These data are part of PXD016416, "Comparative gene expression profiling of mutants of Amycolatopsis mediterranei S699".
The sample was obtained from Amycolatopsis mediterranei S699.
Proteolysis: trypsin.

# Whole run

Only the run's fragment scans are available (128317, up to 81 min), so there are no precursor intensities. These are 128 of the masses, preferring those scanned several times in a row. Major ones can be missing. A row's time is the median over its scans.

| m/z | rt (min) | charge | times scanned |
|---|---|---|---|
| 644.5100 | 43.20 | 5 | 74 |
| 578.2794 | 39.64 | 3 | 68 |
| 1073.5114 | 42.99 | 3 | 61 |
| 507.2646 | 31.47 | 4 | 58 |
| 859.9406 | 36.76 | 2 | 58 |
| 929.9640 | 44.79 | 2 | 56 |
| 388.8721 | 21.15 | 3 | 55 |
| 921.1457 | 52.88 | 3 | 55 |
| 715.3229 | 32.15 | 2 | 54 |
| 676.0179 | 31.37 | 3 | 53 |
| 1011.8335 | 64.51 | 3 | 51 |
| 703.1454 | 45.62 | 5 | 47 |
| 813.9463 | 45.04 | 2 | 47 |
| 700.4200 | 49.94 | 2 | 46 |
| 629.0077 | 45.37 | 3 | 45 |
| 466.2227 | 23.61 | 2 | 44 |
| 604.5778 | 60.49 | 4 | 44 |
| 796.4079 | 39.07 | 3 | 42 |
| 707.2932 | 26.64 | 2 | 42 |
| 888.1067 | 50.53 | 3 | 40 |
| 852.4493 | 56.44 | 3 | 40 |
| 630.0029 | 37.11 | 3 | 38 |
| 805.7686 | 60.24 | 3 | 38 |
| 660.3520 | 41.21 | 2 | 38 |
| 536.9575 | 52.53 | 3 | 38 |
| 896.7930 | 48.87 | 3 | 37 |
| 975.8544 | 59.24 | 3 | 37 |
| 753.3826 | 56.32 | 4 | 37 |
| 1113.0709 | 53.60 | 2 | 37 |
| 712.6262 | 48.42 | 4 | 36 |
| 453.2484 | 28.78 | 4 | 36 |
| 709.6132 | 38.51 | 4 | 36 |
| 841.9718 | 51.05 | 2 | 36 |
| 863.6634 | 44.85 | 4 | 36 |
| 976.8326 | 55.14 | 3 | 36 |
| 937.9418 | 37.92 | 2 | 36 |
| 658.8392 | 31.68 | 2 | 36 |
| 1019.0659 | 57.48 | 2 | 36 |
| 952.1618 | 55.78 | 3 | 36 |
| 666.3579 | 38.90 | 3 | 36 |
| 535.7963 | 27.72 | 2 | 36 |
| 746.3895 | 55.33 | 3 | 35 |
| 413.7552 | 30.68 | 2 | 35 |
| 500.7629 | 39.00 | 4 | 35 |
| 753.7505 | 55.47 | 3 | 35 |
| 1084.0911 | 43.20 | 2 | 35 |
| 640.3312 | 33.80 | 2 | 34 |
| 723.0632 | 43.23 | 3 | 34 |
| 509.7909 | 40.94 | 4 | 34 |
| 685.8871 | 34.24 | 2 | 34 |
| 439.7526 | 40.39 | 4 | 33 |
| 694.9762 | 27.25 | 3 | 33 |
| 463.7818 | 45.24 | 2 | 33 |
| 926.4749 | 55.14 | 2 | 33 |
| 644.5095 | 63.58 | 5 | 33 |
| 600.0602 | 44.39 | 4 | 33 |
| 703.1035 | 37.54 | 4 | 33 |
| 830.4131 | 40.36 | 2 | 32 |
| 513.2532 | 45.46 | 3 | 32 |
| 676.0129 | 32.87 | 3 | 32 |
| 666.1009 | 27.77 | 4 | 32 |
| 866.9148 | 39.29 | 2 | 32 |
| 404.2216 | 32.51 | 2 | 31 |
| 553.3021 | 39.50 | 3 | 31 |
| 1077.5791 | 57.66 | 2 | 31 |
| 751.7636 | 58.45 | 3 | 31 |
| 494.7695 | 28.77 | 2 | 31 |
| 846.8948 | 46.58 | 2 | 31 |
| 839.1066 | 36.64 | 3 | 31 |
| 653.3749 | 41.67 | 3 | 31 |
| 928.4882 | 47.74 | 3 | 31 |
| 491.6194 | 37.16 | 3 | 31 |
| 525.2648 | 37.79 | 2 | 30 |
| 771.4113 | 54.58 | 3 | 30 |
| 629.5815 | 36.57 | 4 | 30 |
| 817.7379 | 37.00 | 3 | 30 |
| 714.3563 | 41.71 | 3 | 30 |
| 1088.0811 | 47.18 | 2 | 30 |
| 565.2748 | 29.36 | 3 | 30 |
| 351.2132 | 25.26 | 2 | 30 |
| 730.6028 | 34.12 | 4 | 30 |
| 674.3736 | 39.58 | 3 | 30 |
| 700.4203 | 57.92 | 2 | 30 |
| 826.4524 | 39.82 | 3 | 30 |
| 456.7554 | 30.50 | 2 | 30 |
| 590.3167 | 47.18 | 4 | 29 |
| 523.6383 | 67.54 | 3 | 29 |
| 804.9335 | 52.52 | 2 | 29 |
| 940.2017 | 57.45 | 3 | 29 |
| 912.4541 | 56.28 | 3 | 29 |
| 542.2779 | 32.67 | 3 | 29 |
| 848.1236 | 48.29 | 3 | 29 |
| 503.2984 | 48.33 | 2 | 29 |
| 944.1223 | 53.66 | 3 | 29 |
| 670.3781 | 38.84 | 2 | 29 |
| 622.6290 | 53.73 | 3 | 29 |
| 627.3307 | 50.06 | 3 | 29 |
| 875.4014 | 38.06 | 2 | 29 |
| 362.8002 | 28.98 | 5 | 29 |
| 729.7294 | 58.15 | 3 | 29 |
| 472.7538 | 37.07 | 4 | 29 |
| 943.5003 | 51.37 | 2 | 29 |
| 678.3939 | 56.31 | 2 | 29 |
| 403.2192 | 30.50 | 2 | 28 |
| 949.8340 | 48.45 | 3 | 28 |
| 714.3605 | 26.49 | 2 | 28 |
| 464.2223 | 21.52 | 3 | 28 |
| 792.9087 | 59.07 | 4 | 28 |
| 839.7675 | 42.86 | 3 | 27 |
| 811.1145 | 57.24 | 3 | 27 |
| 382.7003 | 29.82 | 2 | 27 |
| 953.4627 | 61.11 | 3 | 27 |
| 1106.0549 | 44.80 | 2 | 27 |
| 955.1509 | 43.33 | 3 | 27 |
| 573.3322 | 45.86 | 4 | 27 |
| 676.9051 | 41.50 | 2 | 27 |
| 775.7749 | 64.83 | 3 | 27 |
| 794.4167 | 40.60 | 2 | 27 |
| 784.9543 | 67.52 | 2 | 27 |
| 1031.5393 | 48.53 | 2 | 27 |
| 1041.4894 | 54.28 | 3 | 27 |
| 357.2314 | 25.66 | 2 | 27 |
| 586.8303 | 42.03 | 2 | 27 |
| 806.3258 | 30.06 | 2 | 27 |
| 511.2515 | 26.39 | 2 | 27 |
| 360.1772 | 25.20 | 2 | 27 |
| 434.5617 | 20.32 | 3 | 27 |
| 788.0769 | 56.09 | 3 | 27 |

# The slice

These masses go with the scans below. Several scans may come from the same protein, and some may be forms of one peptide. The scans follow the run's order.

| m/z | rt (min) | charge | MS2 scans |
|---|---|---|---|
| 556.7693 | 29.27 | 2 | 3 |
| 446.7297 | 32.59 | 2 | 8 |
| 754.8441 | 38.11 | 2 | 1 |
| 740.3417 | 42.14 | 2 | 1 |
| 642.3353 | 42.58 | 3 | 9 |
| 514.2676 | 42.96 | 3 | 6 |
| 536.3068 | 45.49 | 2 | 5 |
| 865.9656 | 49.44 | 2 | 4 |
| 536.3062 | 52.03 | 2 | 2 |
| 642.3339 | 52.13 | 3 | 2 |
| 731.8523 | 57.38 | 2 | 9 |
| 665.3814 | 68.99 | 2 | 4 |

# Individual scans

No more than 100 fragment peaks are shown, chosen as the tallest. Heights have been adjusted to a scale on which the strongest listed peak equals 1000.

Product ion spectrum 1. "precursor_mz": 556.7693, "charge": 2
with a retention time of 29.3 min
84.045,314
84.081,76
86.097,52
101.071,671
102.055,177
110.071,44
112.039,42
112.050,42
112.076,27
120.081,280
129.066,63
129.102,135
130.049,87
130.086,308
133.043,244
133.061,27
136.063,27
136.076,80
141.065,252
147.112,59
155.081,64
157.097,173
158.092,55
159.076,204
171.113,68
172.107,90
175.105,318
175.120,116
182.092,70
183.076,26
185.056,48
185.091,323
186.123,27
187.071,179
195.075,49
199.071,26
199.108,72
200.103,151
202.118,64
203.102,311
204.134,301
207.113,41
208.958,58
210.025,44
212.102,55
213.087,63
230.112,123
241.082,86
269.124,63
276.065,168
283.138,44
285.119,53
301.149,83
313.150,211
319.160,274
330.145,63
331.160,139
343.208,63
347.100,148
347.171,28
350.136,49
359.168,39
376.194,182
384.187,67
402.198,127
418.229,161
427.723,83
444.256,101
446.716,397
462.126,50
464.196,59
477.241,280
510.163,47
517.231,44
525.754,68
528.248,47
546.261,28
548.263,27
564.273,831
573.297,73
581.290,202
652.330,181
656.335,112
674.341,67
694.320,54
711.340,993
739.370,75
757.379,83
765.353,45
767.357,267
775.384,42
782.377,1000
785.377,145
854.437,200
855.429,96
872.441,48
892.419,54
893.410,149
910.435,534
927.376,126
Top hit: TTQAFSTSNR
Match probability: 0.99
Peak labels: 782.377 y7; 711.340 y6; 564.273 y5; 101.071 immonium Q; 910.435 y8; 446.716 y8-H2O(2+); 185.091 b2-H2O; 175.105 a2; 84.045 immonium Q-NH3; 203.102 b2; 120.081 immonium F; 477.241 y4; 313.150 b3-H2O; 376.194 y3; 200.103 internal QA; 893.410 y8-NH3; 331.160 b3; 402.198 b4; 230.112 internal TQ; 175.120 y1; 172.107 internal QA-CO; 301.149 internal TQA; 384.187 b4-H2O; 202.118 internal TQ-CO; 212.102 internal TQ-H2O; 158.092 y1-NH3; 892.419 y8-H2O; 694.320 y6-NH3; 765.353 y7-NH3; 283.138 internal TQA-H2O; 359.168 y3-NH3; 546.261 y5-H2O; 347.171 y6-H2O(2+)

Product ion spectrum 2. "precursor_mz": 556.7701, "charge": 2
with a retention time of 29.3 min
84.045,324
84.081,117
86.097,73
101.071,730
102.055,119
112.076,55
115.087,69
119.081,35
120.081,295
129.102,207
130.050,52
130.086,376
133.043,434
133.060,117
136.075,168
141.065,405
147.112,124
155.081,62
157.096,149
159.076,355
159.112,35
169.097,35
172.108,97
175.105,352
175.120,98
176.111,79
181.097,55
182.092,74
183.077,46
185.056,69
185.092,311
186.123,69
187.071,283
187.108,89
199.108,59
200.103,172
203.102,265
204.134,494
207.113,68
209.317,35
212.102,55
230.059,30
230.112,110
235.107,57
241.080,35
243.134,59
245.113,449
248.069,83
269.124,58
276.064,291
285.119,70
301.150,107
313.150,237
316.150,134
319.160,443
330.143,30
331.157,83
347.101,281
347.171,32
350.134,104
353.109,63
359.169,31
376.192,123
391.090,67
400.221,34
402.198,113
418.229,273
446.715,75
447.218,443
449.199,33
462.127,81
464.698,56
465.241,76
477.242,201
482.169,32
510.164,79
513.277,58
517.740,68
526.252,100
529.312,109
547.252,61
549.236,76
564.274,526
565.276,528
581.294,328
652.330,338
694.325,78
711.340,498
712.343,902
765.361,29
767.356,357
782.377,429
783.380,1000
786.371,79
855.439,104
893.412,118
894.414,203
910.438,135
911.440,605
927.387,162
The same precursor as scan 1 and at about the same time. Shared peaks include that scan's b4, y1, y3, y4, y5, y6, y7 and y8.
Top hit: TTQAFSTSNR
Match probability: 0.99
Peak labels: 101.071 immonium Q; 564.274 y5; 711.340 y6; 782.377 y7; 175.105 a2; 84.045 immonium Q-NH3; 185.092 b2-H2O; 120.081 immonium F; 203.102 b2; 313.150 b3-H2O; 477.242 y4; 910.438 y8; 376.192 y3; 893.412 y8-NH3; 402.198 b4; 301.150 internal TQA; 175.120 y1; 331.157 b3; 446.715 y8-H2O(2+); 547.252 y5-NH3; 347.171 y6-H2O(2+); 359.169 y3-NH3; 765.361 y7-NH3

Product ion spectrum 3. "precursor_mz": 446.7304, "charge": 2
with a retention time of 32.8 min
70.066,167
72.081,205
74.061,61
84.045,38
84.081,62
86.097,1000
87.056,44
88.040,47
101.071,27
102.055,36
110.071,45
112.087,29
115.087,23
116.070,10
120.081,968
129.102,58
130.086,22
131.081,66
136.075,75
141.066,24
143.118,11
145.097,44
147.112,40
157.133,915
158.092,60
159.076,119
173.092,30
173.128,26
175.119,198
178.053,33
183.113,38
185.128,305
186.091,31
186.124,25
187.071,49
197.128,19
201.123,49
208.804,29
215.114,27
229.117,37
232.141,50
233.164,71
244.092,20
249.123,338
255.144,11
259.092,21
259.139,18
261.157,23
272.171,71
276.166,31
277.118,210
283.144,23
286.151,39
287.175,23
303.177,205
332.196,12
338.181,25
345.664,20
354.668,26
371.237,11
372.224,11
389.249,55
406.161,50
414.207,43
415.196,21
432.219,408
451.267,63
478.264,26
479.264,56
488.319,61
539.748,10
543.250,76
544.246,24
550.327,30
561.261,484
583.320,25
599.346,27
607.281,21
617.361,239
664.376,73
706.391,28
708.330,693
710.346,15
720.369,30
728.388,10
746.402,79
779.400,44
Top hit: ALFEEAGR
Match probability: 0.99
Peak labels: 86.097 immonium L/I; 120.081 immonium F; 157.133 a2; 708.330 y6; 561.261 y5; 432.219 y4; 185.128 b2; 303.177 y3; 175.119 y1; 543.250 y5-H2O; 233.164 internal LF-CO; 158.092 y1-NH3; 232.141 y2; 414.207 y4-H2O; 286.151 y3-NH3; 84.045 immonium E-H2O; 102.055 immonium E; 112.087 immonium R-NH3; 215.114 y2-NH3; 354.668 y6(2+); 261.157 internal LF; 415.196 y4-NH3; 259.092 internal EE; 345.664 y6-H2O(2+); 332.196 b3
Probably co-isolated: FEEVLTR [z=2] - 276.166 y2; 277.118 b2; 389.249 y3; 406.161 b3; 488.319 y4; 617.361 y5; 746.402 y6

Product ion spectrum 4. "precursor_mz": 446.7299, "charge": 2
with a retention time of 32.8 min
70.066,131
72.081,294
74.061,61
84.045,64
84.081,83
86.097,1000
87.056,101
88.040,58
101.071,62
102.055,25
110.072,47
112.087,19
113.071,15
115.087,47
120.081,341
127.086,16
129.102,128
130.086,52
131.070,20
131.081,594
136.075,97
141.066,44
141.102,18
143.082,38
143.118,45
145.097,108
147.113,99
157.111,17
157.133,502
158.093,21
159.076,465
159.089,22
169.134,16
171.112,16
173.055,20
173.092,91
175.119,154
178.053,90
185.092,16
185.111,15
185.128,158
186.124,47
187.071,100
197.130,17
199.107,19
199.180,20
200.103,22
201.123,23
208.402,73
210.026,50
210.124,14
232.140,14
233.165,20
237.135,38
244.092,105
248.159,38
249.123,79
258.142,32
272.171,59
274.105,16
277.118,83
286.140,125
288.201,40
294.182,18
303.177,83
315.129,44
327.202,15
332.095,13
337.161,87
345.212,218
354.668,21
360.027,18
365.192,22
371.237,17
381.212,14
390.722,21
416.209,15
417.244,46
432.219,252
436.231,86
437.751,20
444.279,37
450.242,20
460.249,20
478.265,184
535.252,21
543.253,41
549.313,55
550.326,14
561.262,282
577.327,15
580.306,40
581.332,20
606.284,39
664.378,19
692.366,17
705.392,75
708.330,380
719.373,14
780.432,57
The same precursor as scan 3 and at about the same time. The peaks in common include that scan's b2, y1, y2, y3, y4, y5, y6 and y6(2+).
Top hit: ALFEEAGR
Match probability: 0.99
Peak labels: 86.097 immonium L/I; 157.133 a2; 708.330 y6; 120.081 immonium F; 561.262 y5; 432.219 y4; 185.128 b2; 175.119 y1; 303.177 y3; 84.045 immonium E-H2O; 543.253 y5-H2O; 102.055 immonium E; 354.668 y6(2+); 158.093 y1-NH3; 112.087 immonium R-NH3; 232.140 y2
Probably co-isolated: DAGAVPSFK [z=2] - 147.113 y1; 187.071 b2; 244.092 b3; 294.182 y2; 315.129 b4; 381.212 y3; 478.265 y4; 705.392 y7

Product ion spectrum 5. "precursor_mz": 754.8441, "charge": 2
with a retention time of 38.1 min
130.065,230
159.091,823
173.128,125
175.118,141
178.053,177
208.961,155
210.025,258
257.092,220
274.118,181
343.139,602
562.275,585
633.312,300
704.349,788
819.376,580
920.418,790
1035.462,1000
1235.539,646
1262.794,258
Top hit: WSSLDTDAAGGC[+57.0215]IR
Match probability: 0.99
Peak labels: 159.091 immonium W; 920.418 y9; 704.349 y7; 343.139 b3-H2O; 562.275 y5; 819.376 y8; 633.312 y6; 274.118 b2; 175.118 y1

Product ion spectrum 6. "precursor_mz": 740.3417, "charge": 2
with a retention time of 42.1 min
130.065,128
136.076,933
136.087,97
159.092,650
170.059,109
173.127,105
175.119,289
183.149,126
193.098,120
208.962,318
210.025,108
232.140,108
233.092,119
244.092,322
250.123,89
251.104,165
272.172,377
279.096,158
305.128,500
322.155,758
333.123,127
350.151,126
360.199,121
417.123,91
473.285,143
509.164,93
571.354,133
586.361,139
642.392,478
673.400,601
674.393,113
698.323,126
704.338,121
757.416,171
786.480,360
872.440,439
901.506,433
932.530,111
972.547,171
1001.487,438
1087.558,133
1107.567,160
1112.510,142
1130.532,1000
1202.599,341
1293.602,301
Top hit: WYEEDDASVLPR
Match probability: 0.99
Peak labels: 1130.532 y10; 136.076 immonium Y; 322.155 a2; 159.092 immonium W; 642.392 y6; 872.440 y8; 1001.487 y9; 272.172 y2; 1293.602 y11; 175.119 y1; 757.416 y7; 1112.510 y10-H2O; 571.354 y5; 350.151 b2

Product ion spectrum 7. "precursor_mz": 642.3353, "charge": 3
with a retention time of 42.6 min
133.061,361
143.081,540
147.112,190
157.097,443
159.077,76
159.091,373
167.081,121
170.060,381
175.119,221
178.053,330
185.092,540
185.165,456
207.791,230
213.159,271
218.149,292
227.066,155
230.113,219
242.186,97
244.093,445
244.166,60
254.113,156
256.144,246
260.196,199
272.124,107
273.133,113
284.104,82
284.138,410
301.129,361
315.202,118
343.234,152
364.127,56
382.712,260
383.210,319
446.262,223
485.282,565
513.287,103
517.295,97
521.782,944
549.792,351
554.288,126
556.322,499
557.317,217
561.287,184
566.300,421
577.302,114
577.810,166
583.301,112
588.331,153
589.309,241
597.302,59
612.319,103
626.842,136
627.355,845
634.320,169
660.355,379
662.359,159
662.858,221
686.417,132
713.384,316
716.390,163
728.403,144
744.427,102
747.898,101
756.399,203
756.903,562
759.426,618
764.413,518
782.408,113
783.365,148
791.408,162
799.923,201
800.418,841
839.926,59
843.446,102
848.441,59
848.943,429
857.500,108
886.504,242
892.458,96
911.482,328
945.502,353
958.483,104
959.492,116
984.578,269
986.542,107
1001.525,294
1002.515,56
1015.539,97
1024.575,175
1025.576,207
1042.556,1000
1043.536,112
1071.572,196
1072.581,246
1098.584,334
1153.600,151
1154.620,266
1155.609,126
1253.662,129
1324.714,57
Top hit: AASPSSTAVELFHAAPGGVR
Match probability: 0.99
Peak labels: 627.355 y7; 485.282 y5; 143.081 b2; 764.413 y8; 556.322 y6; 911.482 y9; 382.712 y8(2+); 662.858 y13(2+) isotope; 175.119 y1; 230.113 b3; 1025.576 y10 isotope; 756.399 y15(2+); 799.923 y16(2+); 1024.575 y10; 791.408 y16-NH3(2+); 662.359 y13(2+); 254.113 internal SPS-H2O; 1153.600 y11; 626.842 y12(2+); 577.302 y11(2+); 272.124 internal SPS; 848.441 y17(2+); 839.926 y17-NH3(2+)

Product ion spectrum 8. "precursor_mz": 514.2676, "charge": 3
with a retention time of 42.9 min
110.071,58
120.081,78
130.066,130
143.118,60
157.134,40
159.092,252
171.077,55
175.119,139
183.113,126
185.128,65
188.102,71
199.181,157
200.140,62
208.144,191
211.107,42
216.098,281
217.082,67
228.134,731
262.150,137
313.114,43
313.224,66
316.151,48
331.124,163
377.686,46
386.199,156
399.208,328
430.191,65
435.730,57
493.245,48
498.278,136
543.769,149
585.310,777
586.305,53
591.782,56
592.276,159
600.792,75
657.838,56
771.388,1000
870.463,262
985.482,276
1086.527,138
Top hit: GGLLNTDVWSVHSR
Match probability: 0.99
Peak labels: 771.388 y6; 585.310 y5; 228.134 b3; 399.208 y3; 216.098 internal NT; 985.482 y8; 870.463 y7; 159.092 immonium W; 331.124 internal NTD; 592.276 y10-NH3(2+); 386.199 y6(2+); 543.769 y9(2+); 175.119 y1; 1086.527 y9; 262.150 y2; 498.278 y4; 600.792 y10(2+); 188.102 internal NT-CO; 217.082 internal TD; 430.191 internal NTDV; 200.140 a3; 110.071 immonium H; 435.730 y7(2+); 591.782 y10-H2O(2+); 493.245 y8(2+); 316.151 internal TDV; 377.686 y6-NH3(2+); 313.114 internal NTD-H2O

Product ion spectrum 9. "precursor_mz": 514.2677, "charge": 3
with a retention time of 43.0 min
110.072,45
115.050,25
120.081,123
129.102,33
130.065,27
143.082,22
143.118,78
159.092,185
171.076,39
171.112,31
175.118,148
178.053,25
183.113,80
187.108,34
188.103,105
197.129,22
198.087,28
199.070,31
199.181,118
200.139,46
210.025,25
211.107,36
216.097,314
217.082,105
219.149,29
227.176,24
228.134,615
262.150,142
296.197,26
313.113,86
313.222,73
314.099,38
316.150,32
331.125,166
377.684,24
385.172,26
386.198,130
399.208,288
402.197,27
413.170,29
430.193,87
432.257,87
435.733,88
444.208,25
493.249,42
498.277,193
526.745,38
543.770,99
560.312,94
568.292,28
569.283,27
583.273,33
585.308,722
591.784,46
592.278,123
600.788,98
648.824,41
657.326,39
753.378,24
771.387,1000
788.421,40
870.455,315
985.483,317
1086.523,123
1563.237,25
Same precursor as scan 8 and at about the same time. Recurring here: scan 8's y6(2+), y7, y7(2+), y8, y8(2+), y9, y9(2+) and y10(2+).
Top hit: GGLLNTDVWSVHSR
Match probability: 0.99
Peak labels: 771.387 y6; 585.308 y5; 228.134 b3; 985.483 y8; 870.455 y7; 216.097 internal NT; 399.208 y3; 498.277 y4; 159.092 immonium W; 331.125 internal NTD; 175.118 y1; 262.150 y2; 386.198 y6(2+); 592.278 y10-NH3(2+); 1086.523 y9; 199.181 internal LL-CO; 188.103 internal NT-CO; 217.082 internal TD; 543.770 y9(2+); 600.788 y10(2+); 435.733 y7(2+); 430.193 internal NTDV; 313.113 internal NTD-H2O; 143.118 internal GL-CO; 591.784 y10-H2O(2+); 200.139 a3; 110.072 immonium H; 493.249 y8(2+); 648.824 y11-NH3(2+); 657.326 y11(2+); 187.108 internal SV; 316.150 internal TDV; 199.070 internal TD-H2O; 171.112 internal GL; 198.087 internal NT-H2O; 115.050 b2; 444.208 internal LNTD; 377.684 y6-NH3(2+); 753.378 b8-NH3; 227.176 internal LL

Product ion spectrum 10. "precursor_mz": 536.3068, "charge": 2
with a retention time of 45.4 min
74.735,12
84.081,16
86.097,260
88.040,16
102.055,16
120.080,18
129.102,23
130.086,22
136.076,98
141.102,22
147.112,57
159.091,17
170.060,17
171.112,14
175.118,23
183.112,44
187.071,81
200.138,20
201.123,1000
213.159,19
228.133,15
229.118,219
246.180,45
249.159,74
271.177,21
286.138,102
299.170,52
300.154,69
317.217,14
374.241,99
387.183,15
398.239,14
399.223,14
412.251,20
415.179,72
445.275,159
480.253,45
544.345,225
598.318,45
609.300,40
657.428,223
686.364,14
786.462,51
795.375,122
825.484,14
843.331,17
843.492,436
Top hit: DLGEIVAGAVK
Match probability: 0.99
Peak labels: 201.123 a2; 843.492 y9; 86.097 immonium L/I; 544.345 y6; 657.428 y7; 229.118 b2; 445.275 y5; 286.138 b3; 374.241 y4; 187.071 internal GE; 415.179 b4; 300.154 internal LGE; 147.112 y1; 299.170 internal VAGA; 786.462 y8; 246.180 y2; 129.102 y1-H2O; 130.086 y1-NH3; 213.159 internal IV; 84.081 immonium K-NH3; 102.055 immonium E; 88.040 a1; 387.183 a4; 228.133 internal VAG; 317.217 y3; 825.484 y9-H2O; 399.223 internal GEIV; 171.112 internal LG

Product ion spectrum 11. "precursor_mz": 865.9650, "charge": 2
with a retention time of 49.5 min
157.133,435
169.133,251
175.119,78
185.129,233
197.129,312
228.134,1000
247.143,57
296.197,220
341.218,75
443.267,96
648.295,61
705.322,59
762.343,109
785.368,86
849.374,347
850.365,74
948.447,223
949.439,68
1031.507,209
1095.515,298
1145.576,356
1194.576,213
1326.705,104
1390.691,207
Top hit: LNIPVVFVSGGPM[+15.9949]EAGK
Match probability: 0.99
Peak labels: 228.134 b2; 849.374 y9; 197.129 internal PV; 1095.515 y11; 169.133 internal PV-CO; 948.447 y10; 296.197 internal PVV; 1194.576 y12; 1031.507 y11-CH4SO; 1390.691 y14; 762.343 y8; 1326.705 y14-CH4SO; 443.267 internal PVVF; 341.218 b3; 648.295 y6; 705.322 y7; 247.143 internal VF

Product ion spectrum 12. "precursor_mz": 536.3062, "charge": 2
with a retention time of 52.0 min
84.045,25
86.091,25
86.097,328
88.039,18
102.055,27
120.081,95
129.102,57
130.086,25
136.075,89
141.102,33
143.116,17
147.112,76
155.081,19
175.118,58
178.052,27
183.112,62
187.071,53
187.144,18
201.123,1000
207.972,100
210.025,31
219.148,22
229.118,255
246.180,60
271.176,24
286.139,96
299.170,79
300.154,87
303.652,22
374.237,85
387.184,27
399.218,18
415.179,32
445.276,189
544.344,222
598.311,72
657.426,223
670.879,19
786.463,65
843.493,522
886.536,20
Same precursor as scan 10, but 7 min later. Shared peaks include scan 10's y1, y2, y4, y5, y6, y7, y8 and y9.
Top hit: DLGEIVAGAVK
Match probability: 0.99
Peak labels: 201.123 a2; 843.493 y9; 86.097 immonium L/I; 229.118 b2; 657.426 y7; 544.344 y6; 445.276 y5; 286.139 b3; 300.154 internal LGE; 374.237 y4; 299.170 internal VAGA; 147.112 y1; 786.463 y8; 246.180 y2; 129.102 y1-H2O; 187.071 internal GE; 415.179 b4; 387.184 a4; 102.055 immonium E; 130.086 y1-NH3; 84.045 immonium E-H2O; 88.039 a1

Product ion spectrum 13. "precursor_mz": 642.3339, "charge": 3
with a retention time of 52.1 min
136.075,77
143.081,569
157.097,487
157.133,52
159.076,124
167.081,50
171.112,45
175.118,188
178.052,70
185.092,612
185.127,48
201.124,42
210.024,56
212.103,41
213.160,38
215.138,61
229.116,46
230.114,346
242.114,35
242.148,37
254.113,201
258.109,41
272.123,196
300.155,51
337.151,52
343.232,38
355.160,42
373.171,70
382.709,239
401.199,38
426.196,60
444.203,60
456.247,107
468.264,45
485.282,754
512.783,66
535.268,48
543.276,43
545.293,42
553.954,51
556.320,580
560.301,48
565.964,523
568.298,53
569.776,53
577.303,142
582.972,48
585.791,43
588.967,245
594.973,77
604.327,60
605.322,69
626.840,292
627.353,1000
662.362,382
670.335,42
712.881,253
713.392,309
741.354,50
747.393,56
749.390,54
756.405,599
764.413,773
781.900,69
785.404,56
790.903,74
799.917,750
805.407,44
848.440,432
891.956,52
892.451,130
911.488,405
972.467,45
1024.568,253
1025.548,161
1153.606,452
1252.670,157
The same precursor as scan 7, but 10 min later. The peaks in common include that scan's y10, y11, y11(2+), y12(2+), y13(2+), y15(2+), y16(2+) and y17(2+).
Top hit: AASPSSTAVELFHAAPGGVR
Match probability: 0.99
Peak labels: 627.353 y7; 764.413 y8; 485.282 y5; 799.917 y16(2+); 185.092 internal SP; 756.405 y15(2+); 556.320 y6; 143.081 b2; 565.964 y17(3+); 157.097 internal GV; 1153.606 y11; 848.440 y17(2+); 911.488 y9; 662.362 y13(2+); 230.114 b3; 626.840 y12(2+); 1024.568 y10; 712.881 y14(2+); 382.709 y8(2+); 254.113 internal SPS-H2O; 272.123 internal SPS; 175.118 y1; 1252.670 y12; 577.303 y11(2+); 159.076 internal AS; 456.247 y9(2+); 594.973 y18(3+); 790.903 y16-H2O(2+); 373.171 internal PSST; 512.783 y10(2+); 747.393 y8-NH3; 568.298 y11-H2O(2+); 891.956 y18(2+); 300.155 internal AVE; 167.081 internal SP-H2O; 229.116 internal VE; 468.264 y5-NH3; 171.112 internal AV; 543.276 internal PSSTAV; 201.124 internal VE-CO; 212.103 b3-H2O; 401.199 internal TAVE

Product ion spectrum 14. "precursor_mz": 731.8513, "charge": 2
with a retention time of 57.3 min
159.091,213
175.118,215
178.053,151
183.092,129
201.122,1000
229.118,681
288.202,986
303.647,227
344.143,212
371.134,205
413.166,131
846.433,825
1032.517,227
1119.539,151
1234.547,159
Top hit: DLDSWLGSWDIR
Match probability: 0.99
Peak labels: 201.122 a2; 288.202 y2; 846.433 y7; 229.118 b2; 1032.517 y8; 175.118 y1; 159.091 immonium W; 344.143 b3; 1119.539 y9; 413.166 b4-H2O

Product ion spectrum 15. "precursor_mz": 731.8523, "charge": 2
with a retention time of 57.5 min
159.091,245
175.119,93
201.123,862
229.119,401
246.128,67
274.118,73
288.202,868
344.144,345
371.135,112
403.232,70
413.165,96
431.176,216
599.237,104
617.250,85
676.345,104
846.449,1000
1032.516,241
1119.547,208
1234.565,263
The same precursor as scan 14 and at about the same time. Recurring here: that scan's b2, b3, y1, y2, y7, y8 and y9.
Top hit: DLDSWLGSWDIR
Match probability: 0.99
Peak labels: 846.449 y7; 288.202 y2; 201.123 a2; 229.119 b2; 344.144 b3; 1234.565 y10; 159.091 immonium W; 1032.516 y8; 431.176 b4; 1119.547 y9; 676.345 y5; 599.237 b5-H2O; 413.165 b4-H2O; 175.119 y1; 617.250 b5; 274.118 internal SW; 403.232 y3

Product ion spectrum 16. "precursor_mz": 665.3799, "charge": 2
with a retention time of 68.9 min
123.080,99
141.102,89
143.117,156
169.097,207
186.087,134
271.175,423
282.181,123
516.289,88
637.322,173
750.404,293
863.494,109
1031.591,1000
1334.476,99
Top hit: AGGIPAILGELYR
Match probability: 0.90
Peak labels: 1031.591 y9; 750.404 y6; 169.097 internal PA; 637.322 y5; 186.087 b3; 282.181 internal IPA; 863.494 y7; 141.102 internal PA-CO; 516.289 y9(2+)

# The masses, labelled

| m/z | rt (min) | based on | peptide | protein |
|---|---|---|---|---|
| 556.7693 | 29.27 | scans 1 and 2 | TTQAFSTSNR | ilvD |
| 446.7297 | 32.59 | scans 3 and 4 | ALFEEAGR | ilvD |
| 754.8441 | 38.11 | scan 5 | WSSLDTDAAGGC[+57.0215]IR | ilvD |
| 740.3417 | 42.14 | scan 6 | WYEEDDASVLPR | ilvD |
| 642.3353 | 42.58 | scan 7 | AASPSSTAVELFHAAPGGVR | ilvD |
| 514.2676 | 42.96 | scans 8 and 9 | GGLLNTDVWSVHSR | ilvD |
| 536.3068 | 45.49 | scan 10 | DLGEIVAGAVK | ilvD |
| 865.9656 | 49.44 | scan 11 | LNIPVVFVSGGPM[+15.9949]EAGK | ilvD |
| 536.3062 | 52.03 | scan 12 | DLGEIVAGAVK | ilvD |
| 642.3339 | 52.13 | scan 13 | AASPSSTAVELFHAAPGGVR | ilvD |
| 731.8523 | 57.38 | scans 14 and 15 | DLDSWLGSWDIR | ilvD |
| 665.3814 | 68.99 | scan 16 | AGGIPAILGELYR | ilvD |

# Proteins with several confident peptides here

- Scans 1, 2, 3, 4, 5, 6, 7, 8, 9, 10, 11, 12, 13, 14, 15 and 16: 10 peptides of Dihydroxy-acid dehydratase (ilvD, A0A9R0U763). These scans cover residues 55-65, 136-152, 232-239, 248-259 and 330-412 of its 614 residues.